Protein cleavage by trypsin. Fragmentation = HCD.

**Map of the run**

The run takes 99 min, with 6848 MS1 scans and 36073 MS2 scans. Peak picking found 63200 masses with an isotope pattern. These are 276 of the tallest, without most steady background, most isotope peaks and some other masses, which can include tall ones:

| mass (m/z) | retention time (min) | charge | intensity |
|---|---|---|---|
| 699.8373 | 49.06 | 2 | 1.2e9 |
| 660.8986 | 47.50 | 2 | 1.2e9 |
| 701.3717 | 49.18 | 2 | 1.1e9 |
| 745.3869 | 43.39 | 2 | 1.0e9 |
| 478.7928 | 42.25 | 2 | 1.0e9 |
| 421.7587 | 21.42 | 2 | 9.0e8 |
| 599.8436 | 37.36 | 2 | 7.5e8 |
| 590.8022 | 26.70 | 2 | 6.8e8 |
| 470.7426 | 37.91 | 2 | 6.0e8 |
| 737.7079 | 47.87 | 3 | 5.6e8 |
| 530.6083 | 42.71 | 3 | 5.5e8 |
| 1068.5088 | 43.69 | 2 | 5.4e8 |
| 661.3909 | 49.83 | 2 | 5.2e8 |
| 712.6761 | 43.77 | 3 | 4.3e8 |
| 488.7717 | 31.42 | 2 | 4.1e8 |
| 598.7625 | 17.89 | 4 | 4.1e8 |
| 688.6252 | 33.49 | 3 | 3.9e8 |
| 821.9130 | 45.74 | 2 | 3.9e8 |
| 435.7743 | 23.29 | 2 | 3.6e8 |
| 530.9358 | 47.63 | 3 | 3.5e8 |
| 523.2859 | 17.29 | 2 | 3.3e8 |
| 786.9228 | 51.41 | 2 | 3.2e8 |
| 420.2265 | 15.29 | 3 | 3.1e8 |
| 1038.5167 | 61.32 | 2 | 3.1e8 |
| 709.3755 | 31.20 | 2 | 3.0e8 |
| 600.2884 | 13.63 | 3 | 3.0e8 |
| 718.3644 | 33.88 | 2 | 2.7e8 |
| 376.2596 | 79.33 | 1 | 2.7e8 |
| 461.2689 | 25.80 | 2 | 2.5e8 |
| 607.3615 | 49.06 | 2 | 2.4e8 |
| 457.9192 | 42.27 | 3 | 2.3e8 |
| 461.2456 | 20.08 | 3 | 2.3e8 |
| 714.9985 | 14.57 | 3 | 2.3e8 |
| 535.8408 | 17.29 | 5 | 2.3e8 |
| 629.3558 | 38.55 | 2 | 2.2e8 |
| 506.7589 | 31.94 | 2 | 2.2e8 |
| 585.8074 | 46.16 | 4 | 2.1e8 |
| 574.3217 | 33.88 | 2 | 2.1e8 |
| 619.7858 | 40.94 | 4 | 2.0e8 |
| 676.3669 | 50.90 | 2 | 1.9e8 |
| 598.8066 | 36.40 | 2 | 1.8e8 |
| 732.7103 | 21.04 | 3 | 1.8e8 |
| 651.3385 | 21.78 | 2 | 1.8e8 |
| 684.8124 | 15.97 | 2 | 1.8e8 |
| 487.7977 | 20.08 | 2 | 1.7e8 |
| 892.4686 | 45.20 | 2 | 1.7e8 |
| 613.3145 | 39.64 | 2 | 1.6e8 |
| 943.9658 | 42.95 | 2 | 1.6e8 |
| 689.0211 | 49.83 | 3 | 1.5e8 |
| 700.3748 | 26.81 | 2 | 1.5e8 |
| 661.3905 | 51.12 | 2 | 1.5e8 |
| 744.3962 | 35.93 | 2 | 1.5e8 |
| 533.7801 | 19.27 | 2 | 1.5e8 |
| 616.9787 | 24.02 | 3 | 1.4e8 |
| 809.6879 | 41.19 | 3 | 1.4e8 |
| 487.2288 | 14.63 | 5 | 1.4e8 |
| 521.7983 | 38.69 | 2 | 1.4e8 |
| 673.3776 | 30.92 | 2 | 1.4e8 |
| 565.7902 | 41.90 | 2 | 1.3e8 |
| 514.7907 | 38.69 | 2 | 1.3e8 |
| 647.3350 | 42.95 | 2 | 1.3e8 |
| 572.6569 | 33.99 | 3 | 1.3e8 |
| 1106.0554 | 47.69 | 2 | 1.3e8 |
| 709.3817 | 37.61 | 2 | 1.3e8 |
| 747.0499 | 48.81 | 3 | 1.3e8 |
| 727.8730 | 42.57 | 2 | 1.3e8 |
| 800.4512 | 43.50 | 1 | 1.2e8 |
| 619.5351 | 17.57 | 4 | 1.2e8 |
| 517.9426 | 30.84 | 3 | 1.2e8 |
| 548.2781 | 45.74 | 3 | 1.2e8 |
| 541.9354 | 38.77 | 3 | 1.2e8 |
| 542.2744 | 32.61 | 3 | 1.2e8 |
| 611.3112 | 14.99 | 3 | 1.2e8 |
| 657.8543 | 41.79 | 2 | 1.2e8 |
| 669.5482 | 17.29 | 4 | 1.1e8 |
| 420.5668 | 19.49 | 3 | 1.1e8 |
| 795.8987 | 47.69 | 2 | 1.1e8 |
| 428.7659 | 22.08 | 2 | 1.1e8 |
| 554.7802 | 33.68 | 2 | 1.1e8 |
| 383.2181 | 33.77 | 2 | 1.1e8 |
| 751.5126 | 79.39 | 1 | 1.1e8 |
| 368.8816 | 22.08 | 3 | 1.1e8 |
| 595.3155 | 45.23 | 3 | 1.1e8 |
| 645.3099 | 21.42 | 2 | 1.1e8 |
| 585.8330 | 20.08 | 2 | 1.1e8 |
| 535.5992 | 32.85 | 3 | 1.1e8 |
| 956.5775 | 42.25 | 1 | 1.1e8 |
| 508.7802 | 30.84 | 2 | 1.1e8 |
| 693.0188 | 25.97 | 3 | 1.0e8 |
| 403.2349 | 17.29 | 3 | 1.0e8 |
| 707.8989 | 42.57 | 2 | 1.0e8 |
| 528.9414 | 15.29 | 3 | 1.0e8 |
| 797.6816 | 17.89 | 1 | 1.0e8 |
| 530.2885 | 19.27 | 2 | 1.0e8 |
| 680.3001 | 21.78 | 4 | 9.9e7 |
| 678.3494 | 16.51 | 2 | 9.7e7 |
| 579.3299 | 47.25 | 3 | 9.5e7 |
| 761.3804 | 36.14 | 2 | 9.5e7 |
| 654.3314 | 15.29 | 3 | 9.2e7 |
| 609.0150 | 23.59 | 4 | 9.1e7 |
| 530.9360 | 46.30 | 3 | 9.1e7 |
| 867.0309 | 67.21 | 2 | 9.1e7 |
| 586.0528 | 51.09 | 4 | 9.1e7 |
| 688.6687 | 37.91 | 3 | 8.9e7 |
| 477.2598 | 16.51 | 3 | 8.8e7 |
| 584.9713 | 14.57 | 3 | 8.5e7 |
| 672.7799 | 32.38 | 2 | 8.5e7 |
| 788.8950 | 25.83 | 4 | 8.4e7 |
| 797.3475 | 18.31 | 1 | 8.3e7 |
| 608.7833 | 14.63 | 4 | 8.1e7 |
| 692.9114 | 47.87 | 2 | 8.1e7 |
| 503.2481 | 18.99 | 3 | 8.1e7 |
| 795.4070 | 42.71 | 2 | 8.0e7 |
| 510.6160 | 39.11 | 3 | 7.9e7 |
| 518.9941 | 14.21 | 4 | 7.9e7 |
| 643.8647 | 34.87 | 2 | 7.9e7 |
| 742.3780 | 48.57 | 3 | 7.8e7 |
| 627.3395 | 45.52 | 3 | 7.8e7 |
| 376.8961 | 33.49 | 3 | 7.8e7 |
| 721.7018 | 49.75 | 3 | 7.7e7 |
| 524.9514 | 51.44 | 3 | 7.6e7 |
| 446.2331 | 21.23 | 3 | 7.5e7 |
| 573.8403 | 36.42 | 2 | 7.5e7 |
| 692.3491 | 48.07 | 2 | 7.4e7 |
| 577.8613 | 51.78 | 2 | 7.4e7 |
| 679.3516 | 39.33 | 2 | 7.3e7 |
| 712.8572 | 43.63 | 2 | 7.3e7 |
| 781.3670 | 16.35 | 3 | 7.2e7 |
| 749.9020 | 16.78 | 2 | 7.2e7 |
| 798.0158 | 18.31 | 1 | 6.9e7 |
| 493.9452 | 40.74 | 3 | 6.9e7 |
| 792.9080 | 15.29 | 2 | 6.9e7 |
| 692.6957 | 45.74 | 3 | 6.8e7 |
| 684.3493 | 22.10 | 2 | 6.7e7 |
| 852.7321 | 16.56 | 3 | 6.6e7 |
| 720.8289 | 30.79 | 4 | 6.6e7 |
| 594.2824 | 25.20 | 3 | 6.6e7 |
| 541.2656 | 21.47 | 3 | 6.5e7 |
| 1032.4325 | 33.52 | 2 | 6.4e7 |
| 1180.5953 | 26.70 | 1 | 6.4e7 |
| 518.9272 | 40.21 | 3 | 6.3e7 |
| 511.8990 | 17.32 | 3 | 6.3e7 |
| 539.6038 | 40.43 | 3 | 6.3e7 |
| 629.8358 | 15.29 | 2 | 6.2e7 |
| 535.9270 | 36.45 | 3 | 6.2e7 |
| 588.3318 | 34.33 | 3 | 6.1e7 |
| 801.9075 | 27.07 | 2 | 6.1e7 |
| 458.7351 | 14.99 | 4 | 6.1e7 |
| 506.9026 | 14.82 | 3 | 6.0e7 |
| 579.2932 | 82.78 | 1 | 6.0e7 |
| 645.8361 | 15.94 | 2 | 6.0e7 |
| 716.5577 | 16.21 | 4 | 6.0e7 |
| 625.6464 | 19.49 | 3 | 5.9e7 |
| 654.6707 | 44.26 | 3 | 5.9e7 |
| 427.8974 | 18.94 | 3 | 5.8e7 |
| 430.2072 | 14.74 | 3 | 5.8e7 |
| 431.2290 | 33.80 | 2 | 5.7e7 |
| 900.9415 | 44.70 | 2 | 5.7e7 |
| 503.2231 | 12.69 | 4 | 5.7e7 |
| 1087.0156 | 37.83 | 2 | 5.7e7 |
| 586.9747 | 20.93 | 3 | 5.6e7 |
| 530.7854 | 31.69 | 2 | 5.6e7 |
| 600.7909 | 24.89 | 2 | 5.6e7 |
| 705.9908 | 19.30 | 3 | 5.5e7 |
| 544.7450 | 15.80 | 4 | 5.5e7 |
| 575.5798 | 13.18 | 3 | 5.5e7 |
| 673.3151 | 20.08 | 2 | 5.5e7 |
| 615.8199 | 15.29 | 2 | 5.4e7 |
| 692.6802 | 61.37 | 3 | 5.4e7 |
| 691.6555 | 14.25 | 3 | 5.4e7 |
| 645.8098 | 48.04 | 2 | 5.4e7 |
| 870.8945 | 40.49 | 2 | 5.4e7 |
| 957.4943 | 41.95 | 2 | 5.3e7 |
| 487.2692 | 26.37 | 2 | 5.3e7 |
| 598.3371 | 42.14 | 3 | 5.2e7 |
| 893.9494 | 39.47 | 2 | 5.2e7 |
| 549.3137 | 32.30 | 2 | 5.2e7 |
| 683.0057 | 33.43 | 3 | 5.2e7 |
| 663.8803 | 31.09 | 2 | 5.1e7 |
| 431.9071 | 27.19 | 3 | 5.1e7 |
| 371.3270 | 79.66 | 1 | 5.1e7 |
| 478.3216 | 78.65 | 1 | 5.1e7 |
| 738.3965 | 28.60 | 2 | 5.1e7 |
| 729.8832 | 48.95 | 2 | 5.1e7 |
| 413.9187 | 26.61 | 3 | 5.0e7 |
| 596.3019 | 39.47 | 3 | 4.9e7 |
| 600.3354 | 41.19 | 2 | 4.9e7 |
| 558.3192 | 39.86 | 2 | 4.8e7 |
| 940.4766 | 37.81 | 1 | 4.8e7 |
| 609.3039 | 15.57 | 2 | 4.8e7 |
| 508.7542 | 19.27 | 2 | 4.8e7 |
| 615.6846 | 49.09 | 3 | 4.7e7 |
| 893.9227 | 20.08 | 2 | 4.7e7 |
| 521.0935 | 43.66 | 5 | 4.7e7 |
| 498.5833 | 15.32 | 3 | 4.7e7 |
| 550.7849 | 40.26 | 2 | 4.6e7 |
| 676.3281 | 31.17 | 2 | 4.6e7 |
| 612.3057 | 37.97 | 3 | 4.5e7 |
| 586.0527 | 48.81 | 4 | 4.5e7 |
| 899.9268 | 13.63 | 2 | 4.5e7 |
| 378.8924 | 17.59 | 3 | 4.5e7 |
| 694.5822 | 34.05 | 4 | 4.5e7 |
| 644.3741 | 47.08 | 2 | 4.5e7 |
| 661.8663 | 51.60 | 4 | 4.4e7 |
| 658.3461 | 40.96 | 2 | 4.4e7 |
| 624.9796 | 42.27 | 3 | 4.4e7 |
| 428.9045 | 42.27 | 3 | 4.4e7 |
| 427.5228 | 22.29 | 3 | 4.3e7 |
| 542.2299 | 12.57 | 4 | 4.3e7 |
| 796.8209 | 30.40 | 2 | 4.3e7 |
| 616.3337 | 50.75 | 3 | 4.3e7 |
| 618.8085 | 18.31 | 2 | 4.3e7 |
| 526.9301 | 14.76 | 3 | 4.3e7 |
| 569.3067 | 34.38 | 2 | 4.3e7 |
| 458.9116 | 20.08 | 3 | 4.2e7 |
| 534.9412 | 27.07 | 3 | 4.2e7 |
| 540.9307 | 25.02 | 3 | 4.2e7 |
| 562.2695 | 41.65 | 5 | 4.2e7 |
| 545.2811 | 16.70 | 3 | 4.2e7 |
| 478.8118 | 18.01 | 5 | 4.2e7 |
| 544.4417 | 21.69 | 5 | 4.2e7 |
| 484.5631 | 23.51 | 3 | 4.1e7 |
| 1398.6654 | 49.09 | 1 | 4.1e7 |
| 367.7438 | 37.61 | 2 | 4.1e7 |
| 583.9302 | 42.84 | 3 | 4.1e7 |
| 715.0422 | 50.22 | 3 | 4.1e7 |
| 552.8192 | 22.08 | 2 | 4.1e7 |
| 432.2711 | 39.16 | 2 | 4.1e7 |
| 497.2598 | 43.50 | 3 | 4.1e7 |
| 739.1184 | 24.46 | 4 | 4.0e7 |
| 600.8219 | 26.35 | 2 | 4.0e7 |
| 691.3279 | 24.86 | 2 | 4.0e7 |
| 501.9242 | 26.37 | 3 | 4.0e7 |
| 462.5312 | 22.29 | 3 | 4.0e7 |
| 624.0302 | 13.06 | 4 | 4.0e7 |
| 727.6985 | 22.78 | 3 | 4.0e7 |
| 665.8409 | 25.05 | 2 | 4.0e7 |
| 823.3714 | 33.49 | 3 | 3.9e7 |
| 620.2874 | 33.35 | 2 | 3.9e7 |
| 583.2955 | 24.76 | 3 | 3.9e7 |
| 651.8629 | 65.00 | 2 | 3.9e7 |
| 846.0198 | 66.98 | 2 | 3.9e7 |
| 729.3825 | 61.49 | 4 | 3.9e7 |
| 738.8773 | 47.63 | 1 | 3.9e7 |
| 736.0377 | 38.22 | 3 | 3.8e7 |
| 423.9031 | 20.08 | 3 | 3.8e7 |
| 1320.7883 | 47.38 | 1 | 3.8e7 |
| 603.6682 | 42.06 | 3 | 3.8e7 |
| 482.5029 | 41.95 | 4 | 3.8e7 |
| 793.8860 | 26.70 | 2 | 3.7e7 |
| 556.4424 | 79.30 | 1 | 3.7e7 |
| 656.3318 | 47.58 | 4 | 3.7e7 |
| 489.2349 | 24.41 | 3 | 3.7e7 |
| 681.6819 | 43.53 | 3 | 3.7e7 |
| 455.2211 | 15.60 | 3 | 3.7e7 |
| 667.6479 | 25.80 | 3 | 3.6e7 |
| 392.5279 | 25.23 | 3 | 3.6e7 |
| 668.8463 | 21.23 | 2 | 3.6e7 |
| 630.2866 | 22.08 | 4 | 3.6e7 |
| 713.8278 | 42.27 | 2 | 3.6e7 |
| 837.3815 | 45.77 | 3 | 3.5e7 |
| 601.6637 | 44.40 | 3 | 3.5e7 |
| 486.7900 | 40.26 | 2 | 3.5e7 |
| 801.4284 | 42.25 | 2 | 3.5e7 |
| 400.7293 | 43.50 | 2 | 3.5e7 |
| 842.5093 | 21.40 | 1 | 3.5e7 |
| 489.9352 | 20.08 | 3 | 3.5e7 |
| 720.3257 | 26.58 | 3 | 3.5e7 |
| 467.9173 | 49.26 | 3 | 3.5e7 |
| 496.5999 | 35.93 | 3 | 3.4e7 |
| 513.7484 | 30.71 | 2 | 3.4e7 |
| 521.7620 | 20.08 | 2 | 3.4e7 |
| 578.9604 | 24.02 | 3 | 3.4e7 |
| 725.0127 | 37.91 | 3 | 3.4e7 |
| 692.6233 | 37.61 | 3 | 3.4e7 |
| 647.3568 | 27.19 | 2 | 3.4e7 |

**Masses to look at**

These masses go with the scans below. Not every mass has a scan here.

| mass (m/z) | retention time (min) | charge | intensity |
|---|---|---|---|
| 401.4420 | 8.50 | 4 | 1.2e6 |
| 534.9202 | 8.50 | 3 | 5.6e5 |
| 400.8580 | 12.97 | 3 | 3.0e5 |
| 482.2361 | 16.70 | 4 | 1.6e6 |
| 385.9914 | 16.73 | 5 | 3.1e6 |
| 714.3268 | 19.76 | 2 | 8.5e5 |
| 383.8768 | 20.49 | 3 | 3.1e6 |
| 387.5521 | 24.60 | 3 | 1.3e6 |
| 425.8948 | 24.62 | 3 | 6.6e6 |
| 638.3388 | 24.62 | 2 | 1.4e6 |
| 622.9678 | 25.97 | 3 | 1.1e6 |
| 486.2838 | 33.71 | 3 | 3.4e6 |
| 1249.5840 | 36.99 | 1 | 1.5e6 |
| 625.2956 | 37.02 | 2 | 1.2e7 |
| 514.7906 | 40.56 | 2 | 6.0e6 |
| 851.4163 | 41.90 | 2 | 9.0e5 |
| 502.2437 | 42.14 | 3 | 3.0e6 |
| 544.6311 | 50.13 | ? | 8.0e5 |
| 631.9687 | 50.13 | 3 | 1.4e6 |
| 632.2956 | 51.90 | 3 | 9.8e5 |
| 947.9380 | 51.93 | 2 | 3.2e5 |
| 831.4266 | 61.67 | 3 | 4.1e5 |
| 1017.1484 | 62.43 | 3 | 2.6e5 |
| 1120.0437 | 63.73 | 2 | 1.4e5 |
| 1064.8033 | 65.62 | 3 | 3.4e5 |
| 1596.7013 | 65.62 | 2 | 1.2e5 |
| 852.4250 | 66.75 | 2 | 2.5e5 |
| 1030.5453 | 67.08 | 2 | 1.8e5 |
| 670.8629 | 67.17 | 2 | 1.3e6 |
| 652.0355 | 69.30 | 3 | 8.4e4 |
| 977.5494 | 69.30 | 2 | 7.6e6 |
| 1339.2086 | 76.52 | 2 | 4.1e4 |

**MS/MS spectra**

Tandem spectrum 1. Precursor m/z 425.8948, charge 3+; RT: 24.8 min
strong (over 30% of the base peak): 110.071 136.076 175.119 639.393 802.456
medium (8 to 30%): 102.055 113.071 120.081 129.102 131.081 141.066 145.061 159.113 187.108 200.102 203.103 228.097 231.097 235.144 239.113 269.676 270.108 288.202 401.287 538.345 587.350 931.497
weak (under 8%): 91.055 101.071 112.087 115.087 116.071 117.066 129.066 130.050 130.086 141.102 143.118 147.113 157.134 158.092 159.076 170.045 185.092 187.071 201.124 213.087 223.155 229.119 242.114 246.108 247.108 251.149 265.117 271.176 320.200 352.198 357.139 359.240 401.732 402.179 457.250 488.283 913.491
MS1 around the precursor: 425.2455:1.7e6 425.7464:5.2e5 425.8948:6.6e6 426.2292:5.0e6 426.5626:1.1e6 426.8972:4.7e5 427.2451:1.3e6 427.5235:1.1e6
What it could be: {"VSGTEYTHILR": "very high, 99%"}
Fragment annotation: 136.076 -> imm Y, 175.119 -> y1, 802.456 -> y6, 110.071 -> imm H, 639.393 -> y5, 538.345 -> y4, 159.113 -> a2, 102.055 -> imm E, 288.202 -> y2, 401.287 -> y3, 228.097 -> int. SGT-H2O, 141.066 -> int. GT-H2O, 931.497 -> y7, 269.676 -> y4^2, 239.113 -> int. TH, 187.108 -> b2, 145.061 -> int. SG, 203.103 -> int. TE-CO, 131.081 -> int. GT-CO, 231.097 -> int. TE, 246.108 -> int. SGT, 158.092 -> y1-NH3, 223.155 -> int. HI-CO, 117.066 -> int. SG-CO, 159.076 -> int. GT, 251.149 -> int. HI, 213.087 -> int. TE-H2O, 265.117 -> int. YT, 247.108 -> int. YT-H2O, 352.198 -> int. THI, 112.087 -> imm R-NH3, 402.179 -> int. YTH, 320.200 -> y5^2, 457.250 -> y7-H2O^2, 913.491 -> y7-H2O, 401.732 -> y6^2, 271.176 -> y2-NH3

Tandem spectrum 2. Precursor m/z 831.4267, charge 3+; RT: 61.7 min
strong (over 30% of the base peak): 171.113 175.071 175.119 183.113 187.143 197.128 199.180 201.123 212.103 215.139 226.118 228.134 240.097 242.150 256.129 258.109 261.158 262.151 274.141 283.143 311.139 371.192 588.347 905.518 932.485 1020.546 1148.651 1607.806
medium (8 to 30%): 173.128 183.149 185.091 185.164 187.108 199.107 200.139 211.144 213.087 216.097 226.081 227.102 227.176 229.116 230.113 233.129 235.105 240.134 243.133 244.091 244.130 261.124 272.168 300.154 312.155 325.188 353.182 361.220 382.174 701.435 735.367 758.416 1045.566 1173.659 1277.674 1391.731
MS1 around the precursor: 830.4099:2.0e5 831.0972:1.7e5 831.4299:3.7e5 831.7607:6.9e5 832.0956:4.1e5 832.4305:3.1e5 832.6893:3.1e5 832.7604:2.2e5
What it could be: {"SSVAGLEQISENEKN[+0.9840]GFINLVSR": "very high, 99%"}
Fragment annotation: 175.119 -> y1, 256.129 -> b3-H2O, 905.518 -> y8, 228.134 -> int. VAG, 1607.806 -> y14, 1020.546 -> y9, 242.150 -> int. AGL, 1148.651 -> y10, 274.141 -> b3, 175.071 -> b2, 262.151 -> y2, 371.192 -> int. LEQ, 588.347 -> y5, 300.154 -> int. GLE, 1391.731 -> y12, 701.435 -> y6, 361.220 -> y3, 1277.674 -> y11, 353.182 -> int. LEQ-H2O

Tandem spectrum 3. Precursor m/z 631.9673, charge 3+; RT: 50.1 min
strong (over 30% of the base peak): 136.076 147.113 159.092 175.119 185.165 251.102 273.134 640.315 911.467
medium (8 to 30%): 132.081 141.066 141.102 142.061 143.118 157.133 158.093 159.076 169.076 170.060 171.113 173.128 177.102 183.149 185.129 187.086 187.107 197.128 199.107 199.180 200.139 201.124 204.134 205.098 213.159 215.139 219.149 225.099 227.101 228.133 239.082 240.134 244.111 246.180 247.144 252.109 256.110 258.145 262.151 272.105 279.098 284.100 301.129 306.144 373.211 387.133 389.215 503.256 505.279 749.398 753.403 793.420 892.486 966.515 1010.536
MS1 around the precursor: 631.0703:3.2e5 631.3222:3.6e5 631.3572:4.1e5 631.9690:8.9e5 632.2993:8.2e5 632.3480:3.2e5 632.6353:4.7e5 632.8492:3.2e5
What it could be: {"NWDYTGFVSAIHNGQGK": "very high, 98%"}
Fragment annotation: 136.076 -> imm Y, 159.092 -> imm W, 273.134 -> a2, 147.113 -> y1, 640.315 -> y6, 911.467 -> y9, 503.256 -> y5, 284.100 -> b2-NH3, 204.134 -> y2, 306.144 -> int. TGF, 301.129 -> b2, 753.403 -> y7, 1010.536 -> y10, 240.134 -> int. VSA-H2O, 258.145 -> int. VSA, 389.215 -> y4, 187.107 -> y2-NH3

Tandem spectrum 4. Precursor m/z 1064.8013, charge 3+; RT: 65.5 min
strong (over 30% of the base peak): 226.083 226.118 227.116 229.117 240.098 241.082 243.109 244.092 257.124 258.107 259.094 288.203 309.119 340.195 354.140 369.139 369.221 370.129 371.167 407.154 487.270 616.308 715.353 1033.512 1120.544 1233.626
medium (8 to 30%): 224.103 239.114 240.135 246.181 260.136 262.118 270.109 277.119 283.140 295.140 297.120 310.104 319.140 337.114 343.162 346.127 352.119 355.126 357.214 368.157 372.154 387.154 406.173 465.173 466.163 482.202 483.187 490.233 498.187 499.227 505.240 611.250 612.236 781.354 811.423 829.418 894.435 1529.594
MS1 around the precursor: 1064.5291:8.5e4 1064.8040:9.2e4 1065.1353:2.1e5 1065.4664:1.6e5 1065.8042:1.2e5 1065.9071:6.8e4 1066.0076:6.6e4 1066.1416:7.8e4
What it could be: {"GGQQQEEESEEQNEGNSVLSGFNVEFLAH": "high, 90%"}
Fragment annotation: 243.109 -> b3, 227.116 -> y2, 354.140 -> b4-NH3, 1233.626 -> y11, 487.270 -> y4, 340.195 -> y3, 1120.544 -> y10, 371.167 -> b4, 616.308 -> y5, 369.139 -> int. QEE-H2O, 226.083 -> b3-NH3, 1033.512 -> y9, 490.233 -> int. FNVE, 482.202 -> b5-NH3, 829.418 -> y7, 372.154 -> int. EQN, 346.127 -> int. EES, 343.162 -> int. NVE, 319.140 -> int. GFN, 499.227 -> b5, 406.173 -> int. SGFN, 387.154 -> int. QEE, 357.214 -> int. VLSG, 611.250 -> b6-NH3

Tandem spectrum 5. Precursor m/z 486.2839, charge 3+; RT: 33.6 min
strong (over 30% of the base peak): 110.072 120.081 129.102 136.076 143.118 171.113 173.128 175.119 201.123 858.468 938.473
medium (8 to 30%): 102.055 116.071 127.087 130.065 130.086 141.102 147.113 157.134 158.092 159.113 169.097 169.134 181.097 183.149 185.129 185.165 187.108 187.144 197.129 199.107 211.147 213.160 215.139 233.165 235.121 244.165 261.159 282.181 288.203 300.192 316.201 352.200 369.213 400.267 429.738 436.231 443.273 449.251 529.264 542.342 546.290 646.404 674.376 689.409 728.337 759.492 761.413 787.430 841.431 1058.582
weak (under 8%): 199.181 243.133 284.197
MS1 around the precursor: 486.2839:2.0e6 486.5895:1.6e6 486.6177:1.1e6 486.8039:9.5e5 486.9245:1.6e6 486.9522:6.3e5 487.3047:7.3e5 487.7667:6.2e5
What it could be: {"VSLVSIPSKEELR": "very high, 99%"}
Fragment annotation: 858.468 -> y7, 175.119 -> y1, 429.738 -> y7^2, 187.108 -> b2, 159.113 -> a2, 282.181 -> b3-H2O, 1058.582 -> y9, 288.203 -> y2, 761.413 -> y6, 169.097 -> b2-H2O, 300.192 -> b3, 102.055 -> imm E, 158.092 -> y1-NH3, 529.264 -> y4-NH3, 546.290 -> y4

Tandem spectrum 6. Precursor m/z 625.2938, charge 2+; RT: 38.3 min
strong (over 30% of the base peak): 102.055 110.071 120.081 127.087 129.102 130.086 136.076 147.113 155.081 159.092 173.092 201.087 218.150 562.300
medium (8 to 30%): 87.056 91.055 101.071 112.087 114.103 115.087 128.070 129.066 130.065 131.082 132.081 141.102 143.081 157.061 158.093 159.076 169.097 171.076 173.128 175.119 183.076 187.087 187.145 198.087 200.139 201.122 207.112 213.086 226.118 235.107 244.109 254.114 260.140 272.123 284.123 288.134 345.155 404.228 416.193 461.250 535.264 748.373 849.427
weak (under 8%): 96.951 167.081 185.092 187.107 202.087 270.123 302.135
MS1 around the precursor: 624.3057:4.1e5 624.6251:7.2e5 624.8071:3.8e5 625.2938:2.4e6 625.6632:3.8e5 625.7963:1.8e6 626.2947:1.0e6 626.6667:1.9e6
What it could be: {"EAAETWTGWAK": "very high, 99%"}
Fragment annotation: 102.055 -> a1, 129.102 -> y1-H2O, 173.092 -> a2, 201.087 -> b2, 159.092 -> imm W, 147.113 -> y1, 218.150 -> y2, 130.086 -> y1-NH3, 562.300 -> y5, 461.250 -> y4, 183.076 -> b2-H2O, 159.076 -> int. TG, 131.082 -> int. TG-CO, 404.228 -> y3, 284.123 -> int. AET-H2O, 288.134 -> int. TW, 200.139 -> y2-H2O, 345.155 -> int. WTG, 115.087 -> int. AA-CO, 260.140 -> int. TW-CO, 244.109 -> int. GW, 254.114 -> b3-H2O, 143.081 -> int. AA, 849.427 -> y7, 201.122 -> y2-NH3, 748.373 -> y6, 272.123 -> b3, 416.193 -> int. TGWA, 270.123 -> int. TW-H2O, 302.135 -> int. AET

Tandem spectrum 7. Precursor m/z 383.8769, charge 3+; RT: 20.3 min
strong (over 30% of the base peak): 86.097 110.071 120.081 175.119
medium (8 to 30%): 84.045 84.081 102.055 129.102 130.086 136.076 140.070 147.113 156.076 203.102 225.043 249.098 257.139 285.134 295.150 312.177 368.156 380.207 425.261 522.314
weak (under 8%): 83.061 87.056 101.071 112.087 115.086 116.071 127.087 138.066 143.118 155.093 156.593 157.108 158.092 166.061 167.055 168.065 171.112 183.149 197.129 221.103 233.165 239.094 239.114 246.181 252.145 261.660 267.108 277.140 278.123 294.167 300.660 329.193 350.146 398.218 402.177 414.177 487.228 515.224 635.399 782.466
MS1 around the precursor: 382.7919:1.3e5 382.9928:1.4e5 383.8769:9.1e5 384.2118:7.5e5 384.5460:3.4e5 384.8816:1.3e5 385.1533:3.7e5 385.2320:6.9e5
What it could be: {"TEHFLPIHR": "very high, 99%"}
Fragment annotation: 110.071 -> imm H, 86.097 -> imm L/I, 175.119 -> y1, 120.081 -> imm F, 312.177 -> y2, 368.156 -> b3, 522.314 -> y4, 84.045 -> imm E-H2O, 425.261 -> y3, 285.134 -> int. HF, 295.150 -> y2-NH3, 102.055 -> imm E, 203.102 -> a2, 257.139 -> int. HF-CO, 249.098 -> int. EH-H2O, 239.114 -> int. EH-CO, 158.092 -> y1-NH3, 267.108 -> int. EH, 515.224 -> b4, 350.146 -> b3-H2O, 112.087 -> imm R-NH3, 156.593 -> y2^2, 782.466 -> y6, 635.399 -> y5, 261.660 -> y4^2, 294.167 -> y2-H2O, 157.108 -> y1-H2O, 398.218 -> int. HFL, 487.228 -> a4, 414.177 -> int. EHF

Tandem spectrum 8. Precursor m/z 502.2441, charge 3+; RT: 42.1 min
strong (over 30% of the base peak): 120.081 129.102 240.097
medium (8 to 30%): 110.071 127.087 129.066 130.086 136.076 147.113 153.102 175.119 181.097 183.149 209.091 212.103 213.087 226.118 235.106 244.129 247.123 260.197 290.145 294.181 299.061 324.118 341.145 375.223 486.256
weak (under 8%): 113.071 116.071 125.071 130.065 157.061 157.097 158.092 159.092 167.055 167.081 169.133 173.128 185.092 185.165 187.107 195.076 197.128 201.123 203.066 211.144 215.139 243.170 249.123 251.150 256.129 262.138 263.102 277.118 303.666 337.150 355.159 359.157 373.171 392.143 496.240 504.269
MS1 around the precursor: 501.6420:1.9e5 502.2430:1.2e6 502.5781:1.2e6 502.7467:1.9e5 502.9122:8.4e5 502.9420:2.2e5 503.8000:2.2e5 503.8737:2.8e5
What it could be: unassigned

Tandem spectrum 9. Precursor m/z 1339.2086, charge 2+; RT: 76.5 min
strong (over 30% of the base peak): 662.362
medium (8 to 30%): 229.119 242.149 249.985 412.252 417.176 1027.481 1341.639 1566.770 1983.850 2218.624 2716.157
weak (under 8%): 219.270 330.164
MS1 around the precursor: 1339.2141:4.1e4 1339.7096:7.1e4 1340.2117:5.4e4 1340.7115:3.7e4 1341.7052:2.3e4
What it could be: {"GIALAVTDAALDLILAESYDPVYGAR": "low, 60%", "another sequence or form": "low, 40%"}
Fragment annotation: 662.362 -> y6, 242.149 -> b3, 1027.481 -> y9, 229.119 -> int. LD

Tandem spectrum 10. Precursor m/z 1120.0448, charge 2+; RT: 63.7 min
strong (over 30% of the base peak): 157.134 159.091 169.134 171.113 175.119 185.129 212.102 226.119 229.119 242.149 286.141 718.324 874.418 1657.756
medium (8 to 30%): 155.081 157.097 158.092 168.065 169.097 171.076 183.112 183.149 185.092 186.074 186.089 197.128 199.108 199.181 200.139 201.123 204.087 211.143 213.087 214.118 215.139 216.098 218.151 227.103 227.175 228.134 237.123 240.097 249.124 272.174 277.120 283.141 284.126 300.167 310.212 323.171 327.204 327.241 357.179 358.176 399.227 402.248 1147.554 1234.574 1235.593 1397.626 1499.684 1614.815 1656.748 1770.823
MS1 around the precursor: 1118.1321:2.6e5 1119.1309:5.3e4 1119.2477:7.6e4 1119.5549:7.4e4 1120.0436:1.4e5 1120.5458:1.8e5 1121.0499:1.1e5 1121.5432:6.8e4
What it could be: {"AIGIDLGTTYSC[+71.0371]VGVWQNDR": "low, 40%", "another sequence or form": "low, 60%"}
Fragment annotation: 175.119 -> y1, 157.134 -> a2, 242.149 -> b3, 185.129 -> b2, 286.141 -> int. GID, 159.091 -> imm W, 718.324 -> y5, 1657.756 -> y14 13C, 874.418 -> y7, 1656.748 -> y14, 1397.626 -> y11, 158.092 -> y1-NH3, 1234.574 -> y10, 399.227 -> int. IGID

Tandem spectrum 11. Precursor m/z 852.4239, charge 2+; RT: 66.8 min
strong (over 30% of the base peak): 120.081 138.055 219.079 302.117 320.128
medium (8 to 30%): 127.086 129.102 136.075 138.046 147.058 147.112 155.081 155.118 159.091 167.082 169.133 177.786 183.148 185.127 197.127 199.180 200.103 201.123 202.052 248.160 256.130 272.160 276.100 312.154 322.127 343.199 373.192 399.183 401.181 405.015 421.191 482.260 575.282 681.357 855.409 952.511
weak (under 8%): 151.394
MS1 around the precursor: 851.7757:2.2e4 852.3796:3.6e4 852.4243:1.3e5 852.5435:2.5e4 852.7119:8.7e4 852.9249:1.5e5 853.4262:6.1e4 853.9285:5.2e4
What it could be: {"AM[+15.9949]TVFWSALAQSFTK": "very high, 99%"}
Fragment annotation: 120.081 -> imm F, 302.117 -> b3-H2O, 219.079 -> b2, 320.128 -> b3, 248.160 -> y2, 681.357 -> y6, 129.102 -> y1-H2O, 343.199 -> int. SALA, 952.511 -> y9, 159.091 -> imm W, 482.260 -> y4, 272.160 -> int. SAL, 147.112 -> y1, 201.123 -> int. TV, 256.130 -> b3-CH4SO, 401.181 -> b4-H2O, 200.103 -> int. AQ, 155.081 -> b2-CH4SO, 185.127 -> int. AL

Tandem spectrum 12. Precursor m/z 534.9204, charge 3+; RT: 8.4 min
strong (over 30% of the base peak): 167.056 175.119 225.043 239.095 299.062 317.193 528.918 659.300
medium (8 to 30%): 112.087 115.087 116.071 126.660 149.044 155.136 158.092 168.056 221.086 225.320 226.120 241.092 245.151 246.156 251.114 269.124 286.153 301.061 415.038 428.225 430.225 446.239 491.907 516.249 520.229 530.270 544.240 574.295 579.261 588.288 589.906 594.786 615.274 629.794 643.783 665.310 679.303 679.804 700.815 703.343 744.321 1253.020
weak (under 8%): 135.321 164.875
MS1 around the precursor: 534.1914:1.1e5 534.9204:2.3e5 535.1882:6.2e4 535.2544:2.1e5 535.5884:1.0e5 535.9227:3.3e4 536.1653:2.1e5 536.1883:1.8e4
What it could be: {"EREEAEREQEAAR": "very high, 99%"}
Fragment annotation: 175.119 -> y1, 659.300 -> y11^2, 528.918 -> parent-H2O^3, 317.193 -> y3, 491.907 -> y12^3, 643.783 -> b10^2, 594.786 -> y10^2, 269.124 -> b2-NH3, 158.092 -> y1-NH3, 544.240 -> b4, 615.274 -> b5, 574.295 -> y5, 112.087 -> imm R-NH3, 703.343 -> y6, 446.239 -> y4, 679.804 -> b11^2 13C, 679.303 -> b11^2, 579.261 -> b9^2, 286.153 -> b2, 744.321 -> b6, 246.156 -> y2, 530.270 -> y9^2, 428.225 -> y4-H2O, 430.225 -> y7^2

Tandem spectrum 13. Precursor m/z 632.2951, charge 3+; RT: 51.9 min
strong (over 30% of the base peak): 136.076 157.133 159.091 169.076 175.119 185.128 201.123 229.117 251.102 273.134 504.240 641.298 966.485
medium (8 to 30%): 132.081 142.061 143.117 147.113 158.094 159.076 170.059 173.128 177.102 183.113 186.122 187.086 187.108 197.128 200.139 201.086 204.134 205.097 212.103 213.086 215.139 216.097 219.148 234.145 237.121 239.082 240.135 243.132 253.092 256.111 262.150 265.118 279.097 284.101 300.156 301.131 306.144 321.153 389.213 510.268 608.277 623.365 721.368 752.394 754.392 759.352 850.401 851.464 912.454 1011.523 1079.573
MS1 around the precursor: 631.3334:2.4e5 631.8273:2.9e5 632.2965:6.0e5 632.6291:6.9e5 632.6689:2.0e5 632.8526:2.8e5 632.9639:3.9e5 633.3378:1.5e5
Against scan 3, the neutral mass is about 0.98 Da heavier. Recurring here: that scan's b2, y1, y2 and y4. Moved by the same mass: scan 3's y5 to 504.240, y6 to 641.298, y7 to 754.392, y9 to 912.454, y10 to 1011.523.
What it could be: {"NWDYTGFVSAIHN[+0.9840]GQGK": "very high, 98%"}
Fragment annotation: 136.076 -> imm Y, 159.091 -> imm W, 273.134 -> a2, 504.240 -> y5, 641.298 -> y6, 284.101 -> b2-NH3, 912.454 -> y9, 389.213 -> y4, 147.113 -> y1, 204.134 -> y2, 306.144 -> int. TGF, 301.131 -> b2, 187.108 -> y2-NH3, 321.153 -> y6^2, 754.392 -> y7, 1011.523 -> y10, 186.122 -> y2-H2O

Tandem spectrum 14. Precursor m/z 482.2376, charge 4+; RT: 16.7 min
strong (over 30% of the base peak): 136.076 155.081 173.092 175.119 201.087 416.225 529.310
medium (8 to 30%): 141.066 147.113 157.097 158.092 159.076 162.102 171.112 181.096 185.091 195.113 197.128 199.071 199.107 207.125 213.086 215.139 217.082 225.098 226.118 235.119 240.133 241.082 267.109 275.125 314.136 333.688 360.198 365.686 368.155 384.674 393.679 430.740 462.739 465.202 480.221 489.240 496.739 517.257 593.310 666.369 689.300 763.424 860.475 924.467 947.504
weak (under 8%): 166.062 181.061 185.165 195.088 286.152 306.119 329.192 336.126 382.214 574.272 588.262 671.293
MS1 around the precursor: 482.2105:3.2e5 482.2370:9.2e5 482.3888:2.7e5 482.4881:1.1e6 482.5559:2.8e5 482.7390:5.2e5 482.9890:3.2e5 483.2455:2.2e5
What it could be: {"AELPTEHHSPPHLSAM[+15.9949]R": "high, 90%"}
Fragment annotation: 173.092 -> a2, 201.087 -> b2, 175.119 -> y1, 529.310 -> y5-CH4SO, 416.225 -> y4-CH4SO, 860.475 -> y8-CH4SO, 763.424 -> y7-CH4SO, 430.740 -> y8-CH4SO^2, 480.221 -> y4, 947.504 -> y9-CH4SO, 666.369 -> y6-CH4SO, 593.310 -> y5, 462.739 -> y8^2, 333.688 -> y6-CH4SO^2, 158.092 -> y1-NH3, 689.300 -> int. PTEHHS, 924.467 -> y8, 368.155 -> int. TEH, 365.686 -> y6^2, 329.192 -> y3-CH4SO

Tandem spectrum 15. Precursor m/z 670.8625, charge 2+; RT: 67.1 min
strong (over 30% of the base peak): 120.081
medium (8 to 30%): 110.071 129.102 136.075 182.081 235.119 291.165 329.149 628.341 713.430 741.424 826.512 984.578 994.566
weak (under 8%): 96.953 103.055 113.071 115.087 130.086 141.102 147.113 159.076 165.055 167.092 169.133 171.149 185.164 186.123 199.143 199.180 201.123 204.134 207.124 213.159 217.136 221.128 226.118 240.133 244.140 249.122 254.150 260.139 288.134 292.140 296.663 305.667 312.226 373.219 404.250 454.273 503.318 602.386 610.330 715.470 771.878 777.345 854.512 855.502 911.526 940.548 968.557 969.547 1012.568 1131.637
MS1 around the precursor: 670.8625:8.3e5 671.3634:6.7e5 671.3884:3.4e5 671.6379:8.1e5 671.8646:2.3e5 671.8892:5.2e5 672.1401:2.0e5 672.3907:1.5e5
What it could be: {"RSPLSSILGTFY": "very high, 99%"}
Fragment annotation: 120.081 -> imm F, 741.424 -> b7, 994.566 -> b10-H2O, 628.341 -> b6, 713.430 -> a7, 182.081 -> y1, 329.149 -> y2, 136.075 -> imm Y, 984.578 -> a10, 826.512 -> a8, 221.128 -> int. TF-CO, 610.330 -> b6-H2O, 911.526 -> b9, 854.512 -> b8, 1012.568 -> b10, 249.122 -> int. TF, 244.140 -> b2, 159.076 -> int. GT, 201.123 -> int. LS, 454.273 -> b4, 305.667 -> b6-H2O^2

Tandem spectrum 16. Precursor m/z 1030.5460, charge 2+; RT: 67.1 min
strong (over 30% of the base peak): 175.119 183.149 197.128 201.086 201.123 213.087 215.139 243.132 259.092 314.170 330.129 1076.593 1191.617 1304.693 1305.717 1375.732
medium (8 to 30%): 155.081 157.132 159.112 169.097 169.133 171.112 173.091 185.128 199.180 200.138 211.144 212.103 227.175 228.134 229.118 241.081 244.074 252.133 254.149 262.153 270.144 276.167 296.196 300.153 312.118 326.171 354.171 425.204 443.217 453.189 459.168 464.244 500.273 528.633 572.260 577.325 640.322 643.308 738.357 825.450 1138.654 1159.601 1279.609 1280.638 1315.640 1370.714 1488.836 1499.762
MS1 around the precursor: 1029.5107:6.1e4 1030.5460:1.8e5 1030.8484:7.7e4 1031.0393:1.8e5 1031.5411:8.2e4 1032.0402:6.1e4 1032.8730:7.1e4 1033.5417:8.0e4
What it could be: {"IEAEELALDGTEIVITSTR": "very high, 99%"}
Fragment annotation: 175.119 -> y1, 1076.593 -> y10, 243.132 -> b2, 1191.617 -> y11, 1375.732 -> y13, 1304.693 -> y12, 215.139 -> a2, 330.129 -> int. EAE, 314.170 -> b3, 201.086 -> int. EA, 259.092 -> int. EE, 201.123 -> int. LD-CO, 443.217 -> b4, 185.128 -> int. LA, 464.244 -> y4, 229.118 -> int. LD, 276.167 -> y2, 1488.836 -> y14, 300.153 -> int. ALD, 577.325 -> y5, 572.260 -> b5, 173.091 -> int. EA-CO, 312.118 -> int. EAE-H2O, 241.081 -> int. EE-H2O, 738.357 -> b7-H2O, 425.204 -> b4-H2O, 459.168 -> int. EAEE, 157.132 -> int. LA-CO

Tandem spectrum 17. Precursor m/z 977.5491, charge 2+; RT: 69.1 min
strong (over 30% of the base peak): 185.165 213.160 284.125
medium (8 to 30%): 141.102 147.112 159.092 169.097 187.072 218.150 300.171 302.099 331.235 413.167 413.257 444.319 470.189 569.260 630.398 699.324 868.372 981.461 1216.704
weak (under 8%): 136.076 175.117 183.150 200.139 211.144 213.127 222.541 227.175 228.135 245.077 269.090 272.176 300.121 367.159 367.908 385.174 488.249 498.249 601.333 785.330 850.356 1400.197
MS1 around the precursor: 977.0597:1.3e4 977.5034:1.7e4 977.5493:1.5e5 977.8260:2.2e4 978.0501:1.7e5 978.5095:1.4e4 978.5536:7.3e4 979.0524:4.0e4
What it could be: {"VILPADEGVESTIWLLAK": "high, 90%"}
Fragment annotation: 185.165 -> a2, 213.160 -> b2, 284.125 -> int. PAD, 141.102 -> int. PA-CO, 159.092 -> imm W, 169.097 -> int. PA, 630.398 -> y5, 218.150 -> y2, 331.235 -> y3, 300.171 -> int. IW, 444.319 -> y4, 147.112 -> y1, 413.167 -> int. PADE, 302.099 -> int. DEG, 413.257 -> int. IWL, 569.260 -> int. PADEGV, 470.189 -> int. PADEG, 187.072 -> int. AD, 1216.704 -> y11, 272.176 -> int. IW-CO, 245.077 -> int. DE, 183.150 -> int. LP-CO, 200.139 -> y2-H2O, 227.175 -> int. IL, 488.249 -> int. STIW, 211.144 -> int. LP

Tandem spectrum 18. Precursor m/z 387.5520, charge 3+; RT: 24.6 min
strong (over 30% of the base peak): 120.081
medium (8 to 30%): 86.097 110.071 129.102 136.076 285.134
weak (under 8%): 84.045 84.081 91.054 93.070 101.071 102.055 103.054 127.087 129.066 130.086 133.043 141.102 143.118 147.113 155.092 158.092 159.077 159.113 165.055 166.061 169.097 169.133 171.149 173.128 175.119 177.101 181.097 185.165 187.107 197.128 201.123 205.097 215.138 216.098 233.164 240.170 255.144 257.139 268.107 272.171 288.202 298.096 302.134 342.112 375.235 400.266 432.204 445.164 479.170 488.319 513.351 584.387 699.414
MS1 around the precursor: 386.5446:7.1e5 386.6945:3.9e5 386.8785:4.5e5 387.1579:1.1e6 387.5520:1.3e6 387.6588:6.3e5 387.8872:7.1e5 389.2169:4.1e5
What it could be: {"FGASVDALKPR": "very high, 99%"}
Fragment annotation: 120.081 -> imm F, 86.097 -> imm L/I, 84.081 -> imm K-NH3, 175.119 -> y1, 699.414 -> y6, 159.113 -> int. SV-CO, 272.171 -> y2, 584.387 -> y5, 101.071 -> int. GA-CO, 129.066 -> int. GA, 216.098 -> int. GAS, 187.107 -> int. SV, 205.097 -> b2, 400.266 -> y3, 513.351 -> y4, 169.097 -> int. SV-H2O, 177.101 -> a2, 255.144 -> y2-NH3, 159.077 -> int. AS, 158.092 -> y1-NH3, 302.134 -> int. SVD

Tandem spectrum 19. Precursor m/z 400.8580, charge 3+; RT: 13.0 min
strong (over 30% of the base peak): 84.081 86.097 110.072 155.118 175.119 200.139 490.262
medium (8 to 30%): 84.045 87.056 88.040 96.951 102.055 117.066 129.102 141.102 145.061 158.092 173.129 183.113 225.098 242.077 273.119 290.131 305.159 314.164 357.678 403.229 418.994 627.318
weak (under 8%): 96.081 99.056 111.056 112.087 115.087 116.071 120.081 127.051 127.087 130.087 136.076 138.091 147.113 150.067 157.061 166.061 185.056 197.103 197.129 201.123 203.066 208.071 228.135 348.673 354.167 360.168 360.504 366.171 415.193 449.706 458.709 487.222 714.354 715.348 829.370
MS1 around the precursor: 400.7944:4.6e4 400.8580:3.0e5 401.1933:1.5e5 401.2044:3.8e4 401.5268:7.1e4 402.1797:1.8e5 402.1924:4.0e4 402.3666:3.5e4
What it could be: {"NIGSDSHSLDR": "very high, 99%"}
Fragment annotation: 86.097 -> imm L/I, 110.072 -> imm H, 200.139 -> a2, 175.119 -> y1, 490.262 -> y4, 183.113 -> int. SL-H2O, 314.164 -> y5^2, 88.040 -> imm D, 225.098 -> int. SH, 403.229 -> y3, 273.119 -> y2-NH3, 357.678 -> y6^2, 627.318 -> y5, 145.061 -> int. GS, 87.056 -> a1, 305.159 -> y5-H2O^2, 173.129 -> int. SL-CO, 158.092 -> y1-NH3, 117.066 -> int. GS-CO, 112.087 -> imm R-NH3, 197.103 -> int. SH-CO, 348.673 -> y6-H2O^2, 203.066 -> int. SD, 127.051 -> int. GS-H2O, 714.354 -> y6, 201.123 -> int. SL, 829.370 -> y7, 415.193 -> y7^2, 449.706 -> y8-H2O^2, 458.709 -> y8^2, 185.056 -> int. SD-H2O, 228.135 -> b2

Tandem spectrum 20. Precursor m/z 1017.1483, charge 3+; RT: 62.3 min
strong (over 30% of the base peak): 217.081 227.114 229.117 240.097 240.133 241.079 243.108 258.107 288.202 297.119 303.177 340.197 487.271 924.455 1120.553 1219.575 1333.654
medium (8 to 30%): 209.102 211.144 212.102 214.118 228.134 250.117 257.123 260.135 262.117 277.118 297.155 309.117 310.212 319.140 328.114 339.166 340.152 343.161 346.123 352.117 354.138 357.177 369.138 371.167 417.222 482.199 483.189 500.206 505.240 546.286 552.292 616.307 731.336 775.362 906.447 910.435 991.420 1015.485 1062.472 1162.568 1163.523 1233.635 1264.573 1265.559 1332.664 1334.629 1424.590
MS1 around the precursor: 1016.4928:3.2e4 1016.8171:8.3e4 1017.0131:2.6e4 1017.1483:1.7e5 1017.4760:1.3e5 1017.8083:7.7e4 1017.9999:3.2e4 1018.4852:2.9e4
What it could be: {"FGPHLGDTVPVLIN[+0.9840]YC[+57.0215]TTASENDEELR with an M+1 precursor": "high, 85%", "another sequence or form": "very low, 15%"}
Fragment annotation: 924.455 -> b9, 288.202 -> y2, 1163.523 -> y10, 991.420 -> y8, 906.447 -> b9-H2O, 546.286 -> y4, 1062.472 -> y9, 775.362 -> y6, 1424.590 -> y12, 1264.573 -> y11, 552.292 -> b5

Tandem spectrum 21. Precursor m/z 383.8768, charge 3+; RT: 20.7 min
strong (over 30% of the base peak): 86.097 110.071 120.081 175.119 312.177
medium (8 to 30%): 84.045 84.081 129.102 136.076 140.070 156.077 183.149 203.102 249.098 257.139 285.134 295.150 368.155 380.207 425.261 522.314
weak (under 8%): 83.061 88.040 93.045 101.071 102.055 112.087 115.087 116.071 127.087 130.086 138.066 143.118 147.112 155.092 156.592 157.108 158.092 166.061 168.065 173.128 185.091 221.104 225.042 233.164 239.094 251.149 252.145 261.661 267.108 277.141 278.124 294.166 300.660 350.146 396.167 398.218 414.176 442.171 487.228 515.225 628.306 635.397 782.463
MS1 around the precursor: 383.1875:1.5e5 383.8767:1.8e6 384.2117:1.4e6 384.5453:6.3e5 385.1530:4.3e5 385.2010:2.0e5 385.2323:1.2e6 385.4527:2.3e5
Same precursor as scan 7 and at about the same time. Shared peaks include scan 7's y1, y2, y2^2, y3, y4, y4^2, y5 and y6.
What it could be: {"TEHFLPIHR": "very high, 99%"}
Fragment annotation: 110.071 -> imm H, 86.097 -> imm L/I, 120.081 -> imm F, 175.119 -> y1, 312.177 -> y2, 368.155 -> b3, 522.314 -> y4, 425.261 -> y3, 285.134 -> int. HF, 84.045 -> imm E-H2O, 203.102 -> a2, 295.150 -> y2-NH3, 257.139 -> int. HF-CO, 249.098 -> int. EH-H2O, 515.225 -> b4, 158.092 -> y1-NH3, 261.661 -> y4^2, 112.087 -> imm R-NH3, 267.108 -> int. EH, 350.146 -> b3-H2O, 102.055 -> imm E, 156.592 -> y2^2, 635.397 -> y5, 782.463 -> y6, 398.218 -> int. HFL, 251.149 -> int. IH, 487.228 -> a4, 294.166 -> y2-H2O, 157.108 -> y1-H2O, 414.176 -> int. EHF, 396.167 -> int. EHF-H2O, 628.306 -> b5

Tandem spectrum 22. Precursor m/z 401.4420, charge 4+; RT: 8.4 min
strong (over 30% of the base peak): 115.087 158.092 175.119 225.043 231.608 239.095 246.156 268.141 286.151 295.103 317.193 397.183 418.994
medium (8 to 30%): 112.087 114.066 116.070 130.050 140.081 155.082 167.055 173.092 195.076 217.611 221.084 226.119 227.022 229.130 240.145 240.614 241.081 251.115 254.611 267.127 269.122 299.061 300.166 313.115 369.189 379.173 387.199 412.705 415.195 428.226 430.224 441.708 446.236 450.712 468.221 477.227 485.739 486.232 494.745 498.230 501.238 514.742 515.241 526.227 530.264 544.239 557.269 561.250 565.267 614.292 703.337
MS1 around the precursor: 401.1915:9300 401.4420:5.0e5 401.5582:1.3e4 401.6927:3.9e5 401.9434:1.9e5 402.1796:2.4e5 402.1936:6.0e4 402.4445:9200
Same neutral mass as scan 12, in a different charge state and at about the same time. Shared peaks include that scan's b4, y1, y2, y3, y4, y6, y7^2 and y9^2.
What it could be: {"EREEAEREQEAAR": "very high, 99%"}
Fragment annotation: 175.119 -> y1, 246.156 -> y2, 317.193 -> y3, 268.141 -> b2-H2O, 158.092 -> y1-NH3, 397.183 -> parent-NH3^4, 286.151 -> b2, 269.122 -> b2-NH3, 526.227 -> b4-H2O, 112.087 -> imm R-NH3, 229.130 -> y2-NH3, 494.745 -> y8^2, 486.232 -> y8-NH3^2, 515.241 -> b8^2, 446.236 -> y4, 387.199 -> a3, 485.739 -> y8-H2O^2, 428.226 -> y4-H2O, 530.264 -> y9^2, 544.239 -> b4, 430.224 -> y7^2, 415.195 -> b3, 441.708 -> b7-H2O^2, 557.269 -> y5-NH3, 450.712 -> b7^2, 703.337 -> y6, 300.166 -> y3-NH3

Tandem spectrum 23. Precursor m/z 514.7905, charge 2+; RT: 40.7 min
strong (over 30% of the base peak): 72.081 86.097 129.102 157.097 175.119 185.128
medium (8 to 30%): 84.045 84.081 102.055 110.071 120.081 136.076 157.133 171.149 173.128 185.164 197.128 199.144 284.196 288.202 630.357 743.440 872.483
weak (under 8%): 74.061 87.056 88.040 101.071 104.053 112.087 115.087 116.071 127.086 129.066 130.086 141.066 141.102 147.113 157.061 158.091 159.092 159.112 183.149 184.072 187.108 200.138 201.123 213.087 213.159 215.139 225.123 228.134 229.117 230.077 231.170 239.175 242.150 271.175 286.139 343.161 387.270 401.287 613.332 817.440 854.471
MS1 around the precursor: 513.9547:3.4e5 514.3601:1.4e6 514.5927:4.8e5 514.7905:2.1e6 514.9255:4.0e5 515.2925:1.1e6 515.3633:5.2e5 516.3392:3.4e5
What it could be: {"GVELDNIIR": "moderate, 80%", "another sequence or form": "very low, 20%"}
Fragment annotation: 129.102 -> a2, 86.097 -> imm L/I, 72.081 -> imm V, 157.097 -> b2, 175.119 -> y1, 102.055 -> imm E, 84.045 -> imm E-H2O, 630.357 -> y5, 872.483 -> y7, 743.440 -> y6, 288.202 -> y2, 87.056 -> imm N, 343.161 -> int. LDN, 230.077 -> int. DN, 201.123 -> int. VE-CO, 286.139 -> b3, 271.175 -> y2-NH3, 88.040 -> imm D, 158.091 -> y1-NH3, 228.134 -> int. NI, 401.287 -> y3, 229.117 -> int. VE, 200.138 -> int. NI-CO, 112.087 -> imm R-NH3, 613.332 -> y5-NH3

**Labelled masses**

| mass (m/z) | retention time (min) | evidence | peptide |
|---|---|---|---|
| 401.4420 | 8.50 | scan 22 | EREEAEREQEAAR |
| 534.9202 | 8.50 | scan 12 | EREEAEREQEAAR |
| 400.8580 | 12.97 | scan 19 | NIGSDSHSLDR |
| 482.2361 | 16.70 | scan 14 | AELPTEHHSPPHLSAM[+15.9949]R |
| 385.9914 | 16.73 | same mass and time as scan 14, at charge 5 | AELPTEHHSPPHLSAM[+15.9949]R |
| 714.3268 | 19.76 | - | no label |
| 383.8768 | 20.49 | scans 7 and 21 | TEHFLPIHR |
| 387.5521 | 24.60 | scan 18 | FGASVDALKPR |
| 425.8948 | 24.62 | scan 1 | VSGTEYTHILR |
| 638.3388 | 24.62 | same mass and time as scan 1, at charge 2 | VSGTEYTHILR |
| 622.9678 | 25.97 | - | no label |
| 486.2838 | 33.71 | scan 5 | VSLVSIPSKEELR |
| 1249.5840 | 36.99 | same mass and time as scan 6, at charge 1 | EAAETWTGWAK |
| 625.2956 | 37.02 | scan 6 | EAAETWTGWAK |
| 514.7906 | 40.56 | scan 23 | GVELDNIIR (uncertain) |
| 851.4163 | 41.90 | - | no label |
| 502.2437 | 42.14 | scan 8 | no label |
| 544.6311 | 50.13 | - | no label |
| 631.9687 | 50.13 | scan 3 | NWDYTGFVSAIHNGQGK |
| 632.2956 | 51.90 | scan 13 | NWDYTGFVSAIHN[+0.9840]GQGK |
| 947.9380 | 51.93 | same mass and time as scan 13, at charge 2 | NWDYTGFVSAIHN[+0.9840]GQGK |
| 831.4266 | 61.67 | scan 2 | SSVAGLEQISENEKN[+0.9840]GFINLVSR |
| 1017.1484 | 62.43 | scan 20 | FGPHLGDTVPVLIN[+0.9840]YC[+57.0215]TTASENDEELR with an M+1 precursor |
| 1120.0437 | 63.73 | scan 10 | AIGIDLGTTYSC[+71.0371]VGVWQNDR (only a guess) |
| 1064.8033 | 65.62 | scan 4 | GGQQQEEESEEQNEGNSVLSGFNVEFLAH |
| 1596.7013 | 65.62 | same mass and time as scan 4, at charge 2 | GGQQQEEESEEQNEGNSVLSGFNVEFLAH |
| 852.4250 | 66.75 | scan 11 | AM[+15.9949]TVFWSALAQSFTK |
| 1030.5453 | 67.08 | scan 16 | IEAEELALDGTEIVITSTR |
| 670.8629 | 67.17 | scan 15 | RSPLSSILGTFY |
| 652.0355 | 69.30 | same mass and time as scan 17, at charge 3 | VILPADEGVESTIWLLAK |
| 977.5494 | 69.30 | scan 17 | VILPADEGVESTIWLLAK |
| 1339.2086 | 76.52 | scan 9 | GIALAVTDAALDLILAESYDPVYGAR (uncertain) |